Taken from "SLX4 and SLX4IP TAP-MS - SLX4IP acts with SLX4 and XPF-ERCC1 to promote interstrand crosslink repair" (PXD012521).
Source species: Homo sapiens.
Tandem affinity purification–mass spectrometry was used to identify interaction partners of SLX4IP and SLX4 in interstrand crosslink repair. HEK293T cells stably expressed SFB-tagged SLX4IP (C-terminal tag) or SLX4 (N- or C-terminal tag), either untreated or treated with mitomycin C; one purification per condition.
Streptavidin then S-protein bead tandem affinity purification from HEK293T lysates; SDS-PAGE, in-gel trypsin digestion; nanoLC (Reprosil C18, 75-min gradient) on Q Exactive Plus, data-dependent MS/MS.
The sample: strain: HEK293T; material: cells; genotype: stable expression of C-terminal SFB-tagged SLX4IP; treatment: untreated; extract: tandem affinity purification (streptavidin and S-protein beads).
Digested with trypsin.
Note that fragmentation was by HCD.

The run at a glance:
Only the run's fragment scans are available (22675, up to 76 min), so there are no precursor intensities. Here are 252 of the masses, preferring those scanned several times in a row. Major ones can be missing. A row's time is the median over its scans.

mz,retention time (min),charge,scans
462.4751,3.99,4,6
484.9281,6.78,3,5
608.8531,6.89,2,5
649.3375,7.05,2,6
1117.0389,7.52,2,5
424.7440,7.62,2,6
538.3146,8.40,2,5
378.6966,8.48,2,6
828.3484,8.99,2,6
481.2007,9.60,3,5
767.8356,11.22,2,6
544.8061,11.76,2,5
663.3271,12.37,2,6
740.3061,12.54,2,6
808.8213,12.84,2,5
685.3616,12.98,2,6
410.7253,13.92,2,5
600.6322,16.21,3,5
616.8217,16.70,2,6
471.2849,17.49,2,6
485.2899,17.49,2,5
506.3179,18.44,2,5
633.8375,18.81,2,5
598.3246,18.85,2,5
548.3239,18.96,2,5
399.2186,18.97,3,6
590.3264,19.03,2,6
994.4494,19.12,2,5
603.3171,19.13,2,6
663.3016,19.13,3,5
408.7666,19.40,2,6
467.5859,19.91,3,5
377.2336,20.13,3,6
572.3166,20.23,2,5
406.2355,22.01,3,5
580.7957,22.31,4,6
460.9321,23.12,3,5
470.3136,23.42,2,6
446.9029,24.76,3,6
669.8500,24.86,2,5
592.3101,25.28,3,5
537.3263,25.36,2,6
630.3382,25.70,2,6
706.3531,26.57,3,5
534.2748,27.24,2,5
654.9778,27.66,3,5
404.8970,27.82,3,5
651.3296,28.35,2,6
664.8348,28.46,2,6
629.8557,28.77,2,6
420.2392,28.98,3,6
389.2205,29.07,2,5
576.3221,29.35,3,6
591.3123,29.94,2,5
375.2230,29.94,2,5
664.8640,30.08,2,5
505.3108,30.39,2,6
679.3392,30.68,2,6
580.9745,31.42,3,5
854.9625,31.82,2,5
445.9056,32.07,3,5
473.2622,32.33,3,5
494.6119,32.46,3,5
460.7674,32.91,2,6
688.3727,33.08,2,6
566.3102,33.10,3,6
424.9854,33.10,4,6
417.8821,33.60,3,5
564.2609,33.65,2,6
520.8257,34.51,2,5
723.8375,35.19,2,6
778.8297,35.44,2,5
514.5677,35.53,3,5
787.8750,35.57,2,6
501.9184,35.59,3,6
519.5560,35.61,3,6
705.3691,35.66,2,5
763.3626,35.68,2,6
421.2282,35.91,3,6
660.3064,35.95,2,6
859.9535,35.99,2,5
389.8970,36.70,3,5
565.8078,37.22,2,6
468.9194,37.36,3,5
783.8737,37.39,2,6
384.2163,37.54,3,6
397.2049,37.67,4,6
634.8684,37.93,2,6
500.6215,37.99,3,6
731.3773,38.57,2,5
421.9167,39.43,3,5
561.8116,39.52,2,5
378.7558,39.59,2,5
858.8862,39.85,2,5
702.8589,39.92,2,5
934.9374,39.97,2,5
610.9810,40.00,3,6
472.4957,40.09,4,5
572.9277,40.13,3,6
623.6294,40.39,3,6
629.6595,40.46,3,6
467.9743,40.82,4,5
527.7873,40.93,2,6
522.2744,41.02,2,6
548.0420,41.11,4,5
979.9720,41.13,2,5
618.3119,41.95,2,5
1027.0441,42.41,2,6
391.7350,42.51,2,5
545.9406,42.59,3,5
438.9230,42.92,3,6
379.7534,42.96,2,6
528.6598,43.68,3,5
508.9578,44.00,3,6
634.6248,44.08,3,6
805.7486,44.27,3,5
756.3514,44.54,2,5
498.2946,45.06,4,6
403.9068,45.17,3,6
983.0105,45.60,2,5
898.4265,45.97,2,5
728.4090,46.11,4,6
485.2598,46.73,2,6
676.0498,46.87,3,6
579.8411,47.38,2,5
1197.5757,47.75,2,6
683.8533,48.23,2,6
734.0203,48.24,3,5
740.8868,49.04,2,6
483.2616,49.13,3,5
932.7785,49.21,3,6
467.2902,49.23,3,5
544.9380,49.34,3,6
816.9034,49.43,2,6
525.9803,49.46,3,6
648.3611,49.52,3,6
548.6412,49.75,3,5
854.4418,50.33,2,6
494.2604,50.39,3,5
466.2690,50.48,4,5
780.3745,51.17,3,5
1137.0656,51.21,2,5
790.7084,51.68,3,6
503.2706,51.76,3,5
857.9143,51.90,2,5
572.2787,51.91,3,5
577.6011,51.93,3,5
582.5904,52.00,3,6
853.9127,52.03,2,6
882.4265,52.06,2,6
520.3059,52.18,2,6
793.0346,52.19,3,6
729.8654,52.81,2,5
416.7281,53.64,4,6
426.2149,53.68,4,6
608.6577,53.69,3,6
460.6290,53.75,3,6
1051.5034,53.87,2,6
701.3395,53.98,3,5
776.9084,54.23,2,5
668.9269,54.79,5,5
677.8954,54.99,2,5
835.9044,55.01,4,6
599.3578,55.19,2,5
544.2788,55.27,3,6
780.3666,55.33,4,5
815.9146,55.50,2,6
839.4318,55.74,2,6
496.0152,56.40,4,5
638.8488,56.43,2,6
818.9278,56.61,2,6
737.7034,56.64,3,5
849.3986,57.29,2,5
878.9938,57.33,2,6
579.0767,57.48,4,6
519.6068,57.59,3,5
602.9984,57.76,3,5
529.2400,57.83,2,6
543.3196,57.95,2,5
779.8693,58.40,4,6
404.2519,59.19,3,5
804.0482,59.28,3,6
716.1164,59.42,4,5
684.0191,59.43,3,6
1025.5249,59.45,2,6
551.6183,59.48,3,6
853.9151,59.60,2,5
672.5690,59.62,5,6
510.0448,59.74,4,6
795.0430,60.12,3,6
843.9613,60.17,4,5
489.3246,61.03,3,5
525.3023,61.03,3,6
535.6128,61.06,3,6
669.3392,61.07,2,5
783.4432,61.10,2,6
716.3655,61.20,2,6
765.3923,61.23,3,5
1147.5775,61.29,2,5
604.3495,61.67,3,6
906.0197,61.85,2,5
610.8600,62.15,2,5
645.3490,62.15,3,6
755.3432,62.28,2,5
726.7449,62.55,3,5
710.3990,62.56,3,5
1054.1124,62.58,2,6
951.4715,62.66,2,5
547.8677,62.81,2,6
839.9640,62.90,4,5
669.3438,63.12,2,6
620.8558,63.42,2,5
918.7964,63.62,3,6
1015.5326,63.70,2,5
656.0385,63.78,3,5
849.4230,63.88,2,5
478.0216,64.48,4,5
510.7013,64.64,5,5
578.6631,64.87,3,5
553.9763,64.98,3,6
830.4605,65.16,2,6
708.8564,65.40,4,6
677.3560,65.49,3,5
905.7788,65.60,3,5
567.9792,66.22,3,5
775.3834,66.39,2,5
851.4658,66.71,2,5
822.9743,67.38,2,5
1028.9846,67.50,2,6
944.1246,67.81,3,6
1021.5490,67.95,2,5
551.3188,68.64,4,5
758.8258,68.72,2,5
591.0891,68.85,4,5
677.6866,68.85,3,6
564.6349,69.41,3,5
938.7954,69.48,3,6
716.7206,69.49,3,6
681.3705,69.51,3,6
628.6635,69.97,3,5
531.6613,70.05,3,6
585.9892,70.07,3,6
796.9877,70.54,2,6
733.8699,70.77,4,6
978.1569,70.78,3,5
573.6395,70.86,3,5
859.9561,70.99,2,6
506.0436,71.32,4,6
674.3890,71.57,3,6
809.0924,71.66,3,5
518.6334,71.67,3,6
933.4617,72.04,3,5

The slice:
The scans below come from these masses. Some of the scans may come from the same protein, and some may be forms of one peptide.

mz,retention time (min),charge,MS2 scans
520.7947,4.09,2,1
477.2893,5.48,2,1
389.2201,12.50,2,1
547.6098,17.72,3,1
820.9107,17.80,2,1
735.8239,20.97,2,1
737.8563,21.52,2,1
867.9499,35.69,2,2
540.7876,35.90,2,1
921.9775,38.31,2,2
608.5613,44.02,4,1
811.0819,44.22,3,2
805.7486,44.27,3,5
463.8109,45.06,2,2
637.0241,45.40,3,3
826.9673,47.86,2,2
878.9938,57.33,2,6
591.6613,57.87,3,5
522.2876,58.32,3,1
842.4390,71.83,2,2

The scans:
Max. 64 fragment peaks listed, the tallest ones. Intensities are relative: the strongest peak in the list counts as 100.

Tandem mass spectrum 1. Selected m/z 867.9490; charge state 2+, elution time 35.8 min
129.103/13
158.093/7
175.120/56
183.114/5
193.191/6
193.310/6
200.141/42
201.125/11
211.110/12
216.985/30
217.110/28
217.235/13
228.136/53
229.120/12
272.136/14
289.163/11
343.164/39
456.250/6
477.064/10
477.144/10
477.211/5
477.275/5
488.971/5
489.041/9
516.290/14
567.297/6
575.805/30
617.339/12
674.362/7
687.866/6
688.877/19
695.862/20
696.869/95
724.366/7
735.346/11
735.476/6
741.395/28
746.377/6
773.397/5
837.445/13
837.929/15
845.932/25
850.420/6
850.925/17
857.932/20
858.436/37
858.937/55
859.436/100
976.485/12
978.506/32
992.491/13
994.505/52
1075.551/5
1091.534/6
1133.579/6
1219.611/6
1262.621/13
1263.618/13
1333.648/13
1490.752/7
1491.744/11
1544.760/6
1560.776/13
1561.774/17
Potential peptides:
* NLDIERP[+15.9949]TYTNLNR | leaning
Protein: Tubulin alpha-1A chain (TUBA1A, Q71U36) (or a close relative), if the peptide is right
What each peak is: y1-NH3+ (158.09), y1+ (175.12), a2+ (200.14), internal LD-CO (201.13), b2-NH3+ (211.11), b2+ (228.14), internal LD (229.12), y2-NH3+ (272.14), y2+ (289.16), b3+ (343.16), b4+ (456.25), y4+ (516.29), y9-NH3++ (567.30), y9++ (575.81), y5+ (617.34), y11-H2O++ (687.87), y11++ (696.87), b6-NH3+ (724.37), b6+ (741.40), p-H2O++ (858.94), p-NH3++ (859.44), y8-H2O+ (976.49), y8+ (994.51), y9-NH3+ (1133.58), b10+ (1219.61), y10-NH3+ (1262.62), y10-NH3+ iso1 (1263.62), b11+ (1333.65), b13+ (1560.78), b13+ iso1 (1561.77)

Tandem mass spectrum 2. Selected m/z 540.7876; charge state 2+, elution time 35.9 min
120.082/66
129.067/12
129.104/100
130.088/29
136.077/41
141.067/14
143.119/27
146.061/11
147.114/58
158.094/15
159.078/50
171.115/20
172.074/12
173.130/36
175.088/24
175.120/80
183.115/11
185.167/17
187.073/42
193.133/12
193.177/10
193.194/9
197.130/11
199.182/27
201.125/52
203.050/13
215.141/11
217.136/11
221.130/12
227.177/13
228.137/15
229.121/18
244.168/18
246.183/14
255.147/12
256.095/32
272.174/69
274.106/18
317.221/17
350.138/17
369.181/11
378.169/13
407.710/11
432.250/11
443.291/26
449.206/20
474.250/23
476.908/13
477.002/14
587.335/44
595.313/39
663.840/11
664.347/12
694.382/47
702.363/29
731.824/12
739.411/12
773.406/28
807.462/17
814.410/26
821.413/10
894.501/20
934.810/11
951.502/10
Potential peptides:
* DASLVYDAVK | confident
Protein: C-Jun-amino-terminal kinase-interacting protein 2 (MAPK8IP2, Q13387)
What each peak is: y1-H2O+ (129.10), y1-NH3+ (130.09), Imm-Y (136.08), y1+ (147.11), a2+ (159.08), b2+ (187.07), y2+ (246.18), b3-H2O+ (256.10), b3+ (274.11), y3+ (317.22), internal YDA (350.14), b4-H2O+ (369.18), internal VYD (378.17), y4+ (432.25), internal VYDA (449.21), y5+ (595.31), y6+ (694.38), y7+ (807.46), y8+ (894.50)

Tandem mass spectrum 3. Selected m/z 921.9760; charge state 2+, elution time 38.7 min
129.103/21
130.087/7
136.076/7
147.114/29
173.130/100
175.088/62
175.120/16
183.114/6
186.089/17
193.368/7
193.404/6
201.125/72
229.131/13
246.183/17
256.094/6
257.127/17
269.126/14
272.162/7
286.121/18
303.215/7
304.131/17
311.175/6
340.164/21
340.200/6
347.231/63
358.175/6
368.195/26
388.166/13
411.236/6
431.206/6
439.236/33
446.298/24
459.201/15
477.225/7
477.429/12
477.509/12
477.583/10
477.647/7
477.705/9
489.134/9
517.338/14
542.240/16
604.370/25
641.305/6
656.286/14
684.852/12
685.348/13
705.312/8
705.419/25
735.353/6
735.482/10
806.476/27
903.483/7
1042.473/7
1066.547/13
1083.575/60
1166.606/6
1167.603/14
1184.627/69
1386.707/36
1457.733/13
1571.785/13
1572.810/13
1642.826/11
Potential peptides:
* TVAGGAW[+15.9949]TYNTTSAVTVK | fairly confident
Protein: Large ribosomal subunit protein eL43 (RPL37A, P61513)
What each peak is: y1-H2O+ (129.10), y1-NH3+ (130.09), Imm-Y (136.08), y1+ (147.11), a2+ (173.13), b2-H2O+ (183.11), internal AGG (186.09), b2+ (201.13), y2+ (246.18), internal AGGA (257.13), b3+ (272.16), internal W[+15.9949]T-H2O (286.12), internal W[+15.9949]T (304.13), b4-H2O+ (311.18), y3+ (347.23), b5-H2O+ (368.20), internal GGAW[+15.9949] (388.17), b6-H2O+ (439.24), y4+ (446.30), y5+ (517.34), y6+ (604.37), b7-H2O+ (641.31), y12-H2O++ (684.85), y12-H2O++ iso1 (685.35), y7+ (705.42), y9-NH3+ (903.48), y10-NH3+ (1066.55), y10+ (1083.58), y11-H2O+ (1166.61), y11-NH3+ (1167.60), y11+ (1184.63), y12+ (1386.71), y13+ (1457.73), y15+ (1571.79), y16+ (1642.83)

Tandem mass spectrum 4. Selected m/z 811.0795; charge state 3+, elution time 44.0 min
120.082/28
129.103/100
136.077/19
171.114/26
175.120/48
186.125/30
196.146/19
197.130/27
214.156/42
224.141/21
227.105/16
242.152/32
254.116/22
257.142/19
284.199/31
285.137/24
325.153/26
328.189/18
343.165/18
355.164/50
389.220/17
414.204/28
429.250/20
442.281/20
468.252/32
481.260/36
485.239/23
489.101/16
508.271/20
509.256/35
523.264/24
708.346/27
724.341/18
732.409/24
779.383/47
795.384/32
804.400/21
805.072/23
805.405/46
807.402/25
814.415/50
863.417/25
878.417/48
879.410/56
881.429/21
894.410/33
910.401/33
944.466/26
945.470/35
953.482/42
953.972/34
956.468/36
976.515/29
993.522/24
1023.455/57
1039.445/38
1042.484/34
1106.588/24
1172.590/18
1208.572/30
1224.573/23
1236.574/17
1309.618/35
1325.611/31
Potential peptides: unidentified

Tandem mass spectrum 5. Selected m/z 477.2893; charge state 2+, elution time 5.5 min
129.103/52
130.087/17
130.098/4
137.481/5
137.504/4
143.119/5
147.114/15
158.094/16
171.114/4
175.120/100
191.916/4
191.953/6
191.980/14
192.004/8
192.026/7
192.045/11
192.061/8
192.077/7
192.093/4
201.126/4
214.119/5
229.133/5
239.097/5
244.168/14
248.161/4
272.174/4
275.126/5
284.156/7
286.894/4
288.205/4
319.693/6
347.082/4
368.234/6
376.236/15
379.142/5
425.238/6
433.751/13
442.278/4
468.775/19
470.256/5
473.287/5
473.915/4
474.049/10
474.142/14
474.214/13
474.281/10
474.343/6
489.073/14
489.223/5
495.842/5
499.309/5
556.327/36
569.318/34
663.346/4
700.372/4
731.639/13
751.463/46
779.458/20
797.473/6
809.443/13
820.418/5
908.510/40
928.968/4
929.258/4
Potential peptides:
* RQGGLGPIR | leaning
Protein: Peroxiredoxin-4 (PRDX4, Q13162), if the peptide is right
What each peak is: y1-NH3+ (158.09), y1+ (175.12), y2+ (288.21), y3-NH3+ (368.23), y4+ (442.28), p-NH3++ (468.78), b6+ (569.32), a8+ (751.46), b8+ (779.46), y8+ (797.47)

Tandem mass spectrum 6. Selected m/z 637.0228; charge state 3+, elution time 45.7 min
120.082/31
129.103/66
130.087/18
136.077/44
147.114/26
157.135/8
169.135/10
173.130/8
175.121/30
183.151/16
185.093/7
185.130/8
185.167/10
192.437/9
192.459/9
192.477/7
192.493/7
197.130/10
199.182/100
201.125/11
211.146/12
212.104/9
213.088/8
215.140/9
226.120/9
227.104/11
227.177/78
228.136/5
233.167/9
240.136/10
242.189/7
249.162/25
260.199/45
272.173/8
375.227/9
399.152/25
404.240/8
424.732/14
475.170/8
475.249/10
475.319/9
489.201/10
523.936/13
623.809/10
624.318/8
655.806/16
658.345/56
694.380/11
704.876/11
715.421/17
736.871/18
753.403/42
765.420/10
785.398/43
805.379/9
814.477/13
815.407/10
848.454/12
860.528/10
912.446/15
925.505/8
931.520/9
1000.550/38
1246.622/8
Potential peptides:
* IILPPEKELAM[+15.9949]PGEDLK | confident
Protein: Elongation factor Tu, mitochondrial (TUFM, P49411)
What each peak is: y1-H2O+ (129.10), y1-NH3+ (130.09), y1+ (147.11), a2+ (199.18), b2+ (227.18), y2-H2O+ (242.19), y2+ (260.20), y3+ (375.23), internal PGED (399.15), y14+++ (523.94), y6+ (658.35), b13-H2O++ (694.38), y13-CH4SO++ (704.88), y13++ (736.87), y14-CH4SO++ (753.40), y14++ (785.40), y7+ (805.38), y9-CH4SO+ (925.51)

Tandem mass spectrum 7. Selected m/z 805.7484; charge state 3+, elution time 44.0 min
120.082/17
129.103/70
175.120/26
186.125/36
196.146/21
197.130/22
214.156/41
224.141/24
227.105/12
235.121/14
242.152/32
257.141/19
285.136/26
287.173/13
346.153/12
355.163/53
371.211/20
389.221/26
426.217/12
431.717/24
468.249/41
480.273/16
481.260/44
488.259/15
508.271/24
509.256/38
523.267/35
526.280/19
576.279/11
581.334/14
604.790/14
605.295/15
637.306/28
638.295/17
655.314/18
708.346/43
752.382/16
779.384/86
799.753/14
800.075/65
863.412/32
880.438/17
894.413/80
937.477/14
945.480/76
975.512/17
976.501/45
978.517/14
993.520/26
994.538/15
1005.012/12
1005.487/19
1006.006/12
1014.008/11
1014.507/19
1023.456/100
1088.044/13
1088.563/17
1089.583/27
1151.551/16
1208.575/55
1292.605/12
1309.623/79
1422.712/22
Potential peptides:
* QLFHPEQLITGKEDAANNYAR | confident
Protein: Tubulin alpha-1A chain (TUBA1A, Q71U36) (or a close relative)
What each peak is: Imm-F (120.08), y1+ (175.12), internal GK (186.13), a2+ (214.16), b2-H2O+ (224.14), internal PE (227.11), internal HP (235.12), b2+ (242.15), internal FH-CO (257.14), internal FH (285.14), internal TGK (287.17), internal PEQ (355.16), b3-H2O+ (371.21), b3+ (389.22), b7-H2O++ (431.72), internal PEQL (468.25), b8-H2O++ (488.26), b4-H2O+ (508.27), b4-NH3+ (509.26), y4+ (523.27), b4+ (526.28), y10++ (576.28), internal PEQLI (581.33), y11++ (604.79), y11++ iso1 (605.30), y5+ (637.31), y12++ (655.31), y6+ (708.35), b6+ (752.38), y7+ (779.38), p-NH3+++ (800.08), b7-NH3+ (863.41), b7+ (880.44), y8+ (894.41), y17++ (945.48), b8-H2O+ (975.51), b8-NH3+ (976.50), b8+ (993.52), y18-NH3++ (1005.49), y18++ (1014.01), y18++ iso1 (1014.51), y9+ (1023.46), b9-NH3+ (1089.58), y10+ (1151.55), y11+ (1208.58), y12-NH3+ (1292.61), y12+ (1309.62), y13+ (1422.71)

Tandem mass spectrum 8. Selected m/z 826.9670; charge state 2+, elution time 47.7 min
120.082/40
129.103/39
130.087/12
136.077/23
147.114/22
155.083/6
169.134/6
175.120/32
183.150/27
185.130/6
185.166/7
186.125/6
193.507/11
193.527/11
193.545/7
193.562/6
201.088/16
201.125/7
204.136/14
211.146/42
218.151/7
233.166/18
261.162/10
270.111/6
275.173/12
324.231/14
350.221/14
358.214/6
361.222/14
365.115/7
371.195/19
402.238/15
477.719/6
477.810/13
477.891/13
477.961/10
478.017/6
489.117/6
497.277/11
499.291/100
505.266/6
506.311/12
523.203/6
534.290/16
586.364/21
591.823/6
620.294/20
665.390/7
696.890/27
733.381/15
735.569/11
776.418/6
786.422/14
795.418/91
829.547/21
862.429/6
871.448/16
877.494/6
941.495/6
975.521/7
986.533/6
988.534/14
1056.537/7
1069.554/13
Potential peptides:
* LFPLIQAM[+15.9949]HPTLAGK | confident
Protein: Polyadenylate-binding protein 1 (PABPC1, P11940) (or a close relative)
What each peak is: Imm-F (120.08), y1-H2O+ (129.10), y1-NH3+ (130.09), y1+ (147.11), y2-H2O+ (186.13), y2+ (204.14), a2+ (233.17), b2+ (261.16), y3+ (275.17), internal PLI (324.23), b3+ (358.21), b9++ (534.29), y6+ (586.36), y11++ (591.82), y13++ (696.89), y9-CH4SO+ (877.49), y9+ (941.50), y10+ (1069.55)

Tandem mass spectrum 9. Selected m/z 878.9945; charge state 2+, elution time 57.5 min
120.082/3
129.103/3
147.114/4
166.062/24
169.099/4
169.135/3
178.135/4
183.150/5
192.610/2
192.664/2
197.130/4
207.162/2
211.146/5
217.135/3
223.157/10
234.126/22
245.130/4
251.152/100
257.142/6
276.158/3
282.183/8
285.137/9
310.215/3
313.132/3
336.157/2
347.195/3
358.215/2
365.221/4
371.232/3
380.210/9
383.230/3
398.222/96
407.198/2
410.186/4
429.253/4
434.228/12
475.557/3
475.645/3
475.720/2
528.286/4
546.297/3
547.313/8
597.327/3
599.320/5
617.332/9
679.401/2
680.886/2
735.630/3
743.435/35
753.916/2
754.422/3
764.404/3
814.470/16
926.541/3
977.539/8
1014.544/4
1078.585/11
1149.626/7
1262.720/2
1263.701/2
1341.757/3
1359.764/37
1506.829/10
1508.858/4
Potential peptides:
* IHFPLATYAPVISAEK | confident
Protein: Tubulin alpha-1A chain (TUBA1A, Q71U36) (or a close relative)
What each peak is: Imm-F (120.08), y1-H2O+ (129.10), y1+ (147.11), internal AP (169.10), internal PV-CO (169.14), internal PL-CO (183.15), internal PV (197.13), internal PL (211.15), internal FP-CO (217.14), a2+ (223.16), internal FP (245.13), b2+ (251.15), internal HF-CO (257.14), y2+ (276.16), internal PLA (282.18), internal HF (285.14), internal PVI (310.22), internal ATY (336.16), y3+ (347.20), internal FPL (358.22), internal VISA (371.23), b3-H2O+ (380.21), internal PLAT (383.23), b3+ (398.22), internal ATYA (407.20), internal FPLA (429.25), y4+ (434.23), internal PLATY (546.30), y5+ (547.31), internal PVISAE (597.33), internal PLATYA (617.33), b6+ (679.40), y7+ (743.44), y14++ (753.92), y14++ iso1 (754.42), y8+ (814.47), y9+ (977.54), b9+ (1014.54), y10+ (1078.59), y11+ (1149.63), y12+ (1262.72), y13-H2O+ (1341.76), y13+ (1359.76), y14+ (1506.83)

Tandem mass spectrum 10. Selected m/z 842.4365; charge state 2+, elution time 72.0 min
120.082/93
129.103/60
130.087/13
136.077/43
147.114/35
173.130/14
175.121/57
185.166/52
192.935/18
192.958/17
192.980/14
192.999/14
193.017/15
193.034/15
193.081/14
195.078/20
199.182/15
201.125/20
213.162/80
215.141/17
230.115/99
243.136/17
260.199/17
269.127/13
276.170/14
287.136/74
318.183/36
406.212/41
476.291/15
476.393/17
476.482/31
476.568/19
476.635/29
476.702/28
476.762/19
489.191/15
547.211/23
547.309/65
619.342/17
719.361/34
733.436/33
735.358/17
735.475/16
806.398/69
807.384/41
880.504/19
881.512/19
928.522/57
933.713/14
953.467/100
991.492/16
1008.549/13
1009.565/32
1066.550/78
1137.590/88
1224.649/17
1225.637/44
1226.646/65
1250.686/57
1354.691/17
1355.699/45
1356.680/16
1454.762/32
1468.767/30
Potential peptides:
* TQGFLALFSGDTGEIK | confident
Protein: RuvB-like 2 (RUVBL2, Q9Y230)
What each peak is: Imm-F (120.08), y1-H2O+ (129.10), y1-NH3+ (130.09), y1+ (147.11), b2+ (230.12), y2+ (260.20), b3-H2O+ (269.13), b3+ (287.14), internal GFL (318.18), y5+ (547.31), y7+ (719.36), y8+ (806.40), y9+ (953.47), y10+ (1066.55), y11+ (1137.59), y12+ (1250.69), y14+ (1454.76)

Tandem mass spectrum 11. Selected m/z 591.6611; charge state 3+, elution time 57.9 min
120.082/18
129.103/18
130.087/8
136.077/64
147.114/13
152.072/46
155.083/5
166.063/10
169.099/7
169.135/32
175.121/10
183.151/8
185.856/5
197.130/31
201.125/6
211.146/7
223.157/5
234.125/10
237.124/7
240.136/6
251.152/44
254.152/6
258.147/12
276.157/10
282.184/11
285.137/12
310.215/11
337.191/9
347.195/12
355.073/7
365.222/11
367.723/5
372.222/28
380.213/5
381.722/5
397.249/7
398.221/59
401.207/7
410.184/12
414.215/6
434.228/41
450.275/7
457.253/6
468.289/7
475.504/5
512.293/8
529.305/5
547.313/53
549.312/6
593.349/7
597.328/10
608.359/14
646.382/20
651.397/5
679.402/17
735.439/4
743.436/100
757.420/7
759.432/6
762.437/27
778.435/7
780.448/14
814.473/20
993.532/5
Potential peptides: not identified

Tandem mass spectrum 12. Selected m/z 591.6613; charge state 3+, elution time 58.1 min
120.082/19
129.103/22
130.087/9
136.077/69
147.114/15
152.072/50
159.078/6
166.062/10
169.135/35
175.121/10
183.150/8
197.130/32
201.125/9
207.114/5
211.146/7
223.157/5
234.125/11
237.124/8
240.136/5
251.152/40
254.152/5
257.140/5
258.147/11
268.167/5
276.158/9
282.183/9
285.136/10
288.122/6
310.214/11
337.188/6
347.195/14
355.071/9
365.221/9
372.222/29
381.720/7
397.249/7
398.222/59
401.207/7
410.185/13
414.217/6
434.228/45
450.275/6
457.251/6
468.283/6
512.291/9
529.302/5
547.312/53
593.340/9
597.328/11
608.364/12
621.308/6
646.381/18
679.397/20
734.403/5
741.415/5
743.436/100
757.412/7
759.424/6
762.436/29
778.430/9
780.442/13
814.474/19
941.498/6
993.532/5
Potential peptides: not identified

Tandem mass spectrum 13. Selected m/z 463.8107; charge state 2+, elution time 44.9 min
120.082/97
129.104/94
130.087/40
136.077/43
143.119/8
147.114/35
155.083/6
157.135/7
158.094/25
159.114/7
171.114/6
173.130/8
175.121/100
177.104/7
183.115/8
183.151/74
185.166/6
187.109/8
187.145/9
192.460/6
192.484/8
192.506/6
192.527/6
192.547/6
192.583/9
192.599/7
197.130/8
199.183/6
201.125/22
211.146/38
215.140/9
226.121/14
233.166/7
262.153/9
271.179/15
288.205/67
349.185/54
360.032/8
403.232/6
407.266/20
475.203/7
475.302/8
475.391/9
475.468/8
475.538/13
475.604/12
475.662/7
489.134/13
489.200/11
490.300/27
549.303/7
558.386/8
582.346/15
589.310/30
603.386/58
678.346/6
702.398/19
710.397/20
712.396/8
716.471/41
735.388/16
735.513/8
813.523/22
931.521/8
Potential peptides:
* IPLLTTIR | confident
Protein: WD repeat-containing protein 76 (WDR76, Q9H967)
What each peak is: y1-NH3+ (158.09), y1+ (175.12), a2+ (183.15), b2+ (211.15), y2-NH3+ (271.18), y2+ (288.21), y7++ (407.27), y4+ (490.30), y5+ (603.39), y6+ (716.47), y7+ (813.52)
Probable second peptide in the scan: AGPIWDLR/2 at m/z 464.26, with b3+ (226.12), y3+ (403.23), y4+ (589.31), y5+ (702.40)

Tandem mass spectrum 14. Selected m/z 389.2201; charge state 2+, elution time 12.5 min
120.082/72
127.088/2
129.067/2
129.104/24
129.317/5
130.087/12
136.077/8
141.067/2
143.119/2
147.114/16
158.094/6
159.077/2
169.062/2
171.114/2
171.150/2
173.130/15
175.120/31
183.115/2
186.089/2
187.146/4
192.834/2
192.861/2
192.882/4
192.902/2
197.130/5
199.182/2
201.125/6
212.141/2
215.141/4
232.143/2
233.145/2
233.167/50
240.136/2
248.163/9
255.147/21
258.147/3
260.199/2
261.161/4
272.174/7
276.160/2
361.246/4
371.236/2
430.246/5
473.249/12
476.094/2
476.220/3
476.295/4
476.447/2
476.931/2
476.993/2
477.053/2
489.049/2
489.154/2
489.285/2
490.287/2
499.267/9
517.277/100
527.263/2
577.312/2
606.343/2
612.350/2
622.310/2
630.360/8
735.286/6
Potential peptides:
* FISGTPR | confident
Protein: DDB1- and CUL4-associated factor 1 (DCAF1, Q9Y4B6)
What each peak is: Imm-F (120.08), internal GT-H2O (141.07), y1-NH3+ (158.09), internal GT (159.08), internal IS-CO (173.13), y1+ (175.12), internal IS-H2O (183.12), internal IS (201.13), a2+ (233.17), internal ISG-H2O (240.14), y2-NH3+ (255.15), internal ISG (258.15), b2+ (261.16), y2+ (272.17), y4+ (430.25), y5-H2O+ (499.27), y5+ (517.28), y6-H2O+ (612.35), y6+ (630.36)

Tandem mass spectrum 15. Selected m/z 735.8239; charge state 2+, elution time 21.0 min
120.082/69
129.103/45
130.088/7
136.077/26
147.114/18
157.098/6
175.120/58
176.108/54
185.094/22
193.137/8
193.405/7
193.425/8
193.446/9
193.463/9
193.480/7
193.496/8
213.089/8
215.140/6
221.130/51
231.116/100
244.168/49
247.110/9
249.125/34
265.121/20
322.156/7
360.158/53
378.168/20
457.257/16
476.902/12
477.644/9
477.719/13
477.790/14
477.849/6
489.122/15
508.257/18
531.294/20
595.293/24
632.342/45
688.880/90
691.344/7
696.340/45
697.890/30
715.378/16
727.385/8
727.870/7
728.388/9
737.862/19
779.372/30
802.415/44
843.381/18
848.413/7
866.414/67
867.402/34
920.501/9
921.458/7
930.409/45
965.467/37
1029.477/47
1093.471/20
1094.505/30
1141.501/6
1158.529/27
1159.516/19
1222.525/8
Potential peptides:
* FTEYSM[+15.9949]TSSVM[+15.9949]R | confident
Protein: Protein LTV1 homolog (LTV1, Q96GA3)
What each peak is: Imm-F (120.08), Imm-Y (136.08), y1+ (175.12), a2+ (221.13), b2-H2O+ (231.12), b2+ (249.13), y2+ (322.16), b3-H2O+ (360.16), b3+ (378.17), y4+ (508.26), y5-CH4SO+ (531.29), y5+ (595.29), y6-CH4SO+ (632.34), y6+ (696.34), y7+ (843.38), y8-CH4SO+ (866.41), y8+ (930.41), y9-CH4SO+ (1029.48), y9+ (1093.47), y10+ (1222.53)

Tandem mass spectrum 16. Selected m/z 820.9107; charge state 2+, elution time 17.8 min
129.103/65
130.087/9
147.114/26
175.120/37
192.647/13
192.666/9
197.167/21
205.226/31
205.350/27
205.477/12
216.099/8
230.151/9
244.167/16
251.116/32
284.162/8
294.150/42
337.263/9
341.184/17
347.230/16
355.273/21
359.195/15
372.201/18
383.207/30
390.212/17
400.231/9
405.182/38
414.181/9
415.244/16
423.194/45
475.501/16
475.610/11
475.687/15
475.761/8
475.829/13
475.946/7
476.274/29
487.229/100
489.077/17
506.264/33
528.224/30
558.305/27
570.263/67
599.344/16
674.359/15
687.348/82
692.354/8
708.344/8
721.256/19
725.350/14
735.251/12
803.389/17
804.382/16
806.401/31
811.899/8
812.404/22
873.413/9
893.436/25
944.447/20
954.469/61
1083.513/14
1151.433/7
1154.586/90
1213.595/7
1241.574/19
Potential peptides:
* SQRDPLAADESAPQR | confident
Protein: Protein LTV1 homolog (LTV1, Q96GA3)
What each peak is: y1+ (175.12), b2+ (216.10), b3+ (372.20), y3-NH3+ (383.21), y3+ (400.23), b4+ (487.23), y5+ (558.31), y6+ (687.35), p-H2O++ (811.90), p-NH3++ (812.40), y8+ (873.41), y9+ (944.45), b9+ (954.47), b10+ (1083.51), y11+ (1154.59), a12+ (1213.60), b12+ (1241.57)

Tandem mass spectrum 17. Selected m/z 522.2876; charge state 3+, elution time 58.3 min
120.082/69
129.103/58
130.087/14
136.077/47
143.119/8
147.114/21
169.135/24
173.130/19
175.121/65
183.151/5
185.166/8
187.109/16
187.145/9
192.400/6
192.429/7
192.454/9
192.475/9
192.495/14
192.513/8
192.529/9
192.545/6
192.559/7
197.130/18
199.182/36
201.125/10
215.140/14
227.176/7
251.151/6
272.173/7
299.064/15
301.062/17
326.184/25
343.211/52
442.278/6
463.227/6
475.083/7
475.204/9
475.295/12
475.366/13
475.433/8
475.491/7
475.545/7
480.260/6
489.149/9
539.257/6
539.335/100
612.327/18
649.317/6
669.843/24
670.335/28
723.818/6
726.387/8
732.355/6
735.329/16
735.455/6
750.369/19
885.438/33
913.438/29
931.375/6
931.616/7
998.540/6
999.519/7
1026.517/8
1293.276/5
Potential peptides:
* LLDAVDTYIPVPAR plus a sodium ion in place of a proton (+21.982 Da), site not determined | fairly confident
Protein: Elongation factor Tu, mitochondrial (TUFM, P49411)
What each peak is: Imm-Y (136.08), internal PV-CO (169.14), y1+ (175.12), internal PV (197.13), a2+ (199.18), b2+ (227.18), y3-NH3+ (326.18), y3+ (343.21), y4+ (442.28), y5+ (539.34), y11++ (612.33), b6+ (649.32), y12++ (669.84), y13++ (726.39), b7-H2O+ (732.36), b7+ (750.37), a8+ (885.44), b8+ (913.44), b9+ (1026.52)

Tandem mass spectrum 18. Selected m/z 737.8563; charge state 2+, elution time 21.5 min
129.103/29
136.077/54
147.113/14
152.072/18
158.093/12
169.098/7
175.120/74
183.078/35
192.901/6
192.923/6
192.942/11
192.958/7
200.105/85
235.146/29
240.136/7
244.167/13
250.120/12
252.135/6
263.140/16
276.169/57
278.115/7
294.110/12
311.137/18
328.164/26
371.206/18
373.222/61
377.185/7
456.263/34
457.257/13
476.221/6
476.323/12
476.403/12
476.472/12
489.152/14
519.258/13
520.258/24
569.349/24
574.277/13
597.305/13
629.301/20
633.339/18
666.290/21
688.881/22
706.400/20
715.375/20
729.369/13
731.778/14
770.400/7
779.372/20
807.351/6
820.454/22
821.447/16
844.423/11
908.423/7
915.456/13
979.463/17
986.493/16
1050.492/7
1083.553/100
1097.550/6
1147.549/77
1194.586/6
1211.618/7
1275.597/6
Potential peptides:
* AQQPAAELM[+15.9949]QDTR | confident
Protein: Tripartite motif-containing protein 26 (TRIM26, Q12899)
What each peak is: y1-NH3+ (158.09), y1+ (175.12), b2-NH3+ (183.08), b2+ (200.11), internal PAA (240.14), y2+ (276.17), b3-NH3+ (311.14), b3+ (328.16), y4+ (519.26), y10++ (574.28), y11-H2O++ (629.30), y5+ (666.29), y6-CH4SO+ (715.38), y6+ (779.37), y7-CH4SO+ (844.42), y7+ (908.42), y8-CH4SO+ (915.46), y8+ (979.46), y9-CH4SO+ (986.49), y9+ (1050.49), y10-CH4SO+ (1083.55), y10+ (1147.55), y11-CH4SO+ (1211.62), y11+ (1275.60)

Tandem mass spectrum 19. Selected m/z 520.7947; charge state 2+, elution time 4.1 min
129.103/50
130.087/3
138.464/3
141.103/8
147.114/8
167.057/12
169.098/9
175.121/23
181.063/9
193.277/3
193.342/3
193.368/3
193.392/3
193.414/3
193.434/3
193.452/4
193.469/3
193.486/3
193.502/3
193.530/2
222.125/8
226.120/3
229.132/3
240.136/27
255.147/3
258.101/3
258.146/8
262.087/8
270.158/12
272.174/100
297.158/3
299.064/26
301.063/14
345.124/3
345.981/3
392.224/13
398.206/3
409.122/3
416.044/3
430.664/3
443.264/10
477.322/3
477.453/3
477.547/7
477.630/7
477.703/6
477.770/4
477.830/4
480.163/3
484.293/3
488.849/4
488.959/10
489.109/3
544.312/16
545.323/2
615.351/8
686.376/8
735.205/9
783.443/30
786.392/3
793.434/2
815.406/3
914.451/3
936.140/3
Potential peptides:
* EKPAAPTAQK | confident
Protein: Protein phosphatase 1 regulatory subunit 15B (PPP1R15B, Q5SWA1)
What each peak is: y1-H2O+ (129.10), y1-NH3+ (130.09), y1+ (147.11), b2-H2O+ (240.14), b2+ (258.15), y8++ (392.22), internal PTAQ (398.21), y5+ (544.31), y6+ (615.35), y8+ (783.44)

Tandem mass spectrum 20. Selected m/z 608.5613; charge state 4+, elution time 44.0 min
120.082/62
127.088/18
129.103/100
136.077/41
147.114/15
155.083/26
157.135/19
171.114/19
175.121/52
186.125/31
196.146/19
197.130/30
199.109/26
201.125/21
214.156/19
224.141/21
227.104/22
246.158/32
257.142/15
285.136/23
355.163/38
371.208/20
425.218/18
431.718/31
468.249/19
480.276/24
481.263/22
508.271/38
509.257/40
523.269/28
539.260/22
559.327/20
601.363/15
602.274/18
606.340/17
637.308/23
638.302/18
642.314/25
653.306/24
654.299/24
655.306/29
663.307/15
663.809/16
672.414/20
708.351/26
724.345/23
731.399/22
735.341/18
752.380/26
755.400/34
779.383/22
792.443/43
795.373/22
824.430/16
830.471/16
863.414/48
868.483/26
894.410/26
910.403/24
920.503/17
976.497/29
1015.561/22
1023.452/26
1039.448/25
Potential peptides: not identified

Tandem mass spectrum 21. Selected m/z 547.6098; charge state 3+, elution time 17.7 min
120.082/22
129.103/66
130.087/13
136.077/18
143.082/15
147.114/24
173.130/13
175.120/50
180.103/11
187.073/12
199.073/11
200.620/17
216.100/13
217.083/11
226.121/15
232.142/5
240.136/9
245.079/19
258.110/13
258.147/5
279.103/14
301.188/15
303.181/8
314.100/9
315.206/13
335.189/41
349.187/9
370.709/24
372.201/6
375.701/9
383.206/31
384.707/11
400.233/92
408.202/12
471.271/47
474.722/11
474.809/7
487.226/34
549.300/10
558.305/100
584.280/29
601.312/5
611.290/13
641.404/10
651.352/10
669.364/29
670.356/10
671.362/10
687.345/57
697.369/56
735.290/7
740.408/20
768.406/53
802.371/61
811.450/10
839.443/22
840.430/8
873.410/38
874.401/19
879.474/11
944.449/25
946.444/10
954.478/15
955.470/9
Same neutral mass as scan 16, at another charge and at about the same time. Shared peaks include scan 16's b4+, b9+, y1+, y3+, y5+, y6+, y8+ and y9+.
Potential peptides:
* SQRDPLAADESAPQR | confident
Protein: Protein LTV1 homolog (LTV1, Q96GA3)
What each peak is: internal AA (143.08), y1+ (175.12), internal AD (187.07), b2-NH3+ (199.07), y3++ (200.62), b2+ (216.10), internal ES (217.08), internal PQ (226.12), internal DE (245.08), internal AAD (258.11), y2+ (303.18), b6++ (349.19), b3+ (372.20), b7-H2O++ (375.70), y3-NH3+ (383.21), b7++ (384.71), y3+ (400.23), y4+ (471.27), b4+ (487.23), y5+ (558.31), b5+ (584.28), y6+ (687.35), b6+ (697.37), a7+ (740.41), b7+ (768.41), y7+ (802.37), a8+ (811.45), b8+ (839.44), y8+ (873.41), y9+ (944.45), b9+ (954.48)

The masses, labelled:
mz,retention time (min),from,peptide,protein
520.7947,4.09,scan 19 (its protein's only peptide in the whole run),EKPAAPTAQK,PPP1R15B (rests on one peptide)
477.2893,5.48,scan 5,RQGGLGPIR (uncertain),"PRDX4, if the peptide is right"
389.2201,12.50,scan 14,FISGTPR,DCAF1
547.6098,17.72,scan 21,SQRDPLAADESAPQR,LTV1
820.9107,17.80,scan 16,SQRDPLAADESAPQR,LTV1
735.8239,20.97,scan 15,FTEYSM[+15.9949]TSSVM[+15.9949]R,LTV1
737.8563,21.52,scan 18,AQQPAAELM[+15.9949]QDTR,TRIM26
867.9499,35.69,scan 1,NLDIERP[+15.9949]TYTNLNR (uncertain),"TUBA1A (or a close relative), if the peptide is right"
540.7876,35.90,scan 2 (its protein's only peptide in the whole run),DASLVYDAVK,MAPK8IP2 (rests on one peptide)
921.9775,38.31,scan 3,TVAGGAW[+15.9949]TYNTTSAVTVK,RPL37A
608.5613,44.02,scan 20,unknown,-
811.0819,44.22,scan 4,unknown,-
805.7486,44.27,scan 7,QLFHPEQLITGKEDAANNYAR,TUBA1A (or a close relative)
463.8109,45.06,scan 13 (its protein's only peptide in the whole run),IPLLTTIR,WDR76 (rests on one peptide)
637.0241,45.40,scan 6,IILPPEKELAM[+15.9949]PGEDLK,TUFM
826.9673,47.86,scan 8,LFPLIQAM[+15.9949]HPTLAGK,PABPC1 (or a close relative)
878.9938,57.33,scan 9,IHFPLATYAPVISAEK,TUBA1A (or a close relative)
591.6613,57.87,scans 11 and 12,unknown,-
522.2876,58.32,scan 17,"LLDAVDTYIPVPAR plus a sodium ion in place of a proton (+21.982 Da), site not determined",TUFM
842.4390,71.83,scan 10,TQGFLALFSGDTGEIK,RUVBL2

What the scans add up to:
- Scans 6 and 17: 2 peptides of Elongation factor Tu, mitochondrial (TUFM, P49411). These scans cover residues 242-255 and 392-408 of its 455 residues.
- Scans 7 and 9: 2 peptides of Tubulin alpha-1A chain (TUBA1A, Q71U36). These scans cover residues 85-105 and 265-280 of its 451 residues. Each could also come from a close relative. Scan 1 may belong here too.
- Scans 15, 16 and 21: 2 peptides of Protein LTV1 homolog (LTV1, Q96GA3). These scans cover residues 24-38 and 240-251 of its 475 residues.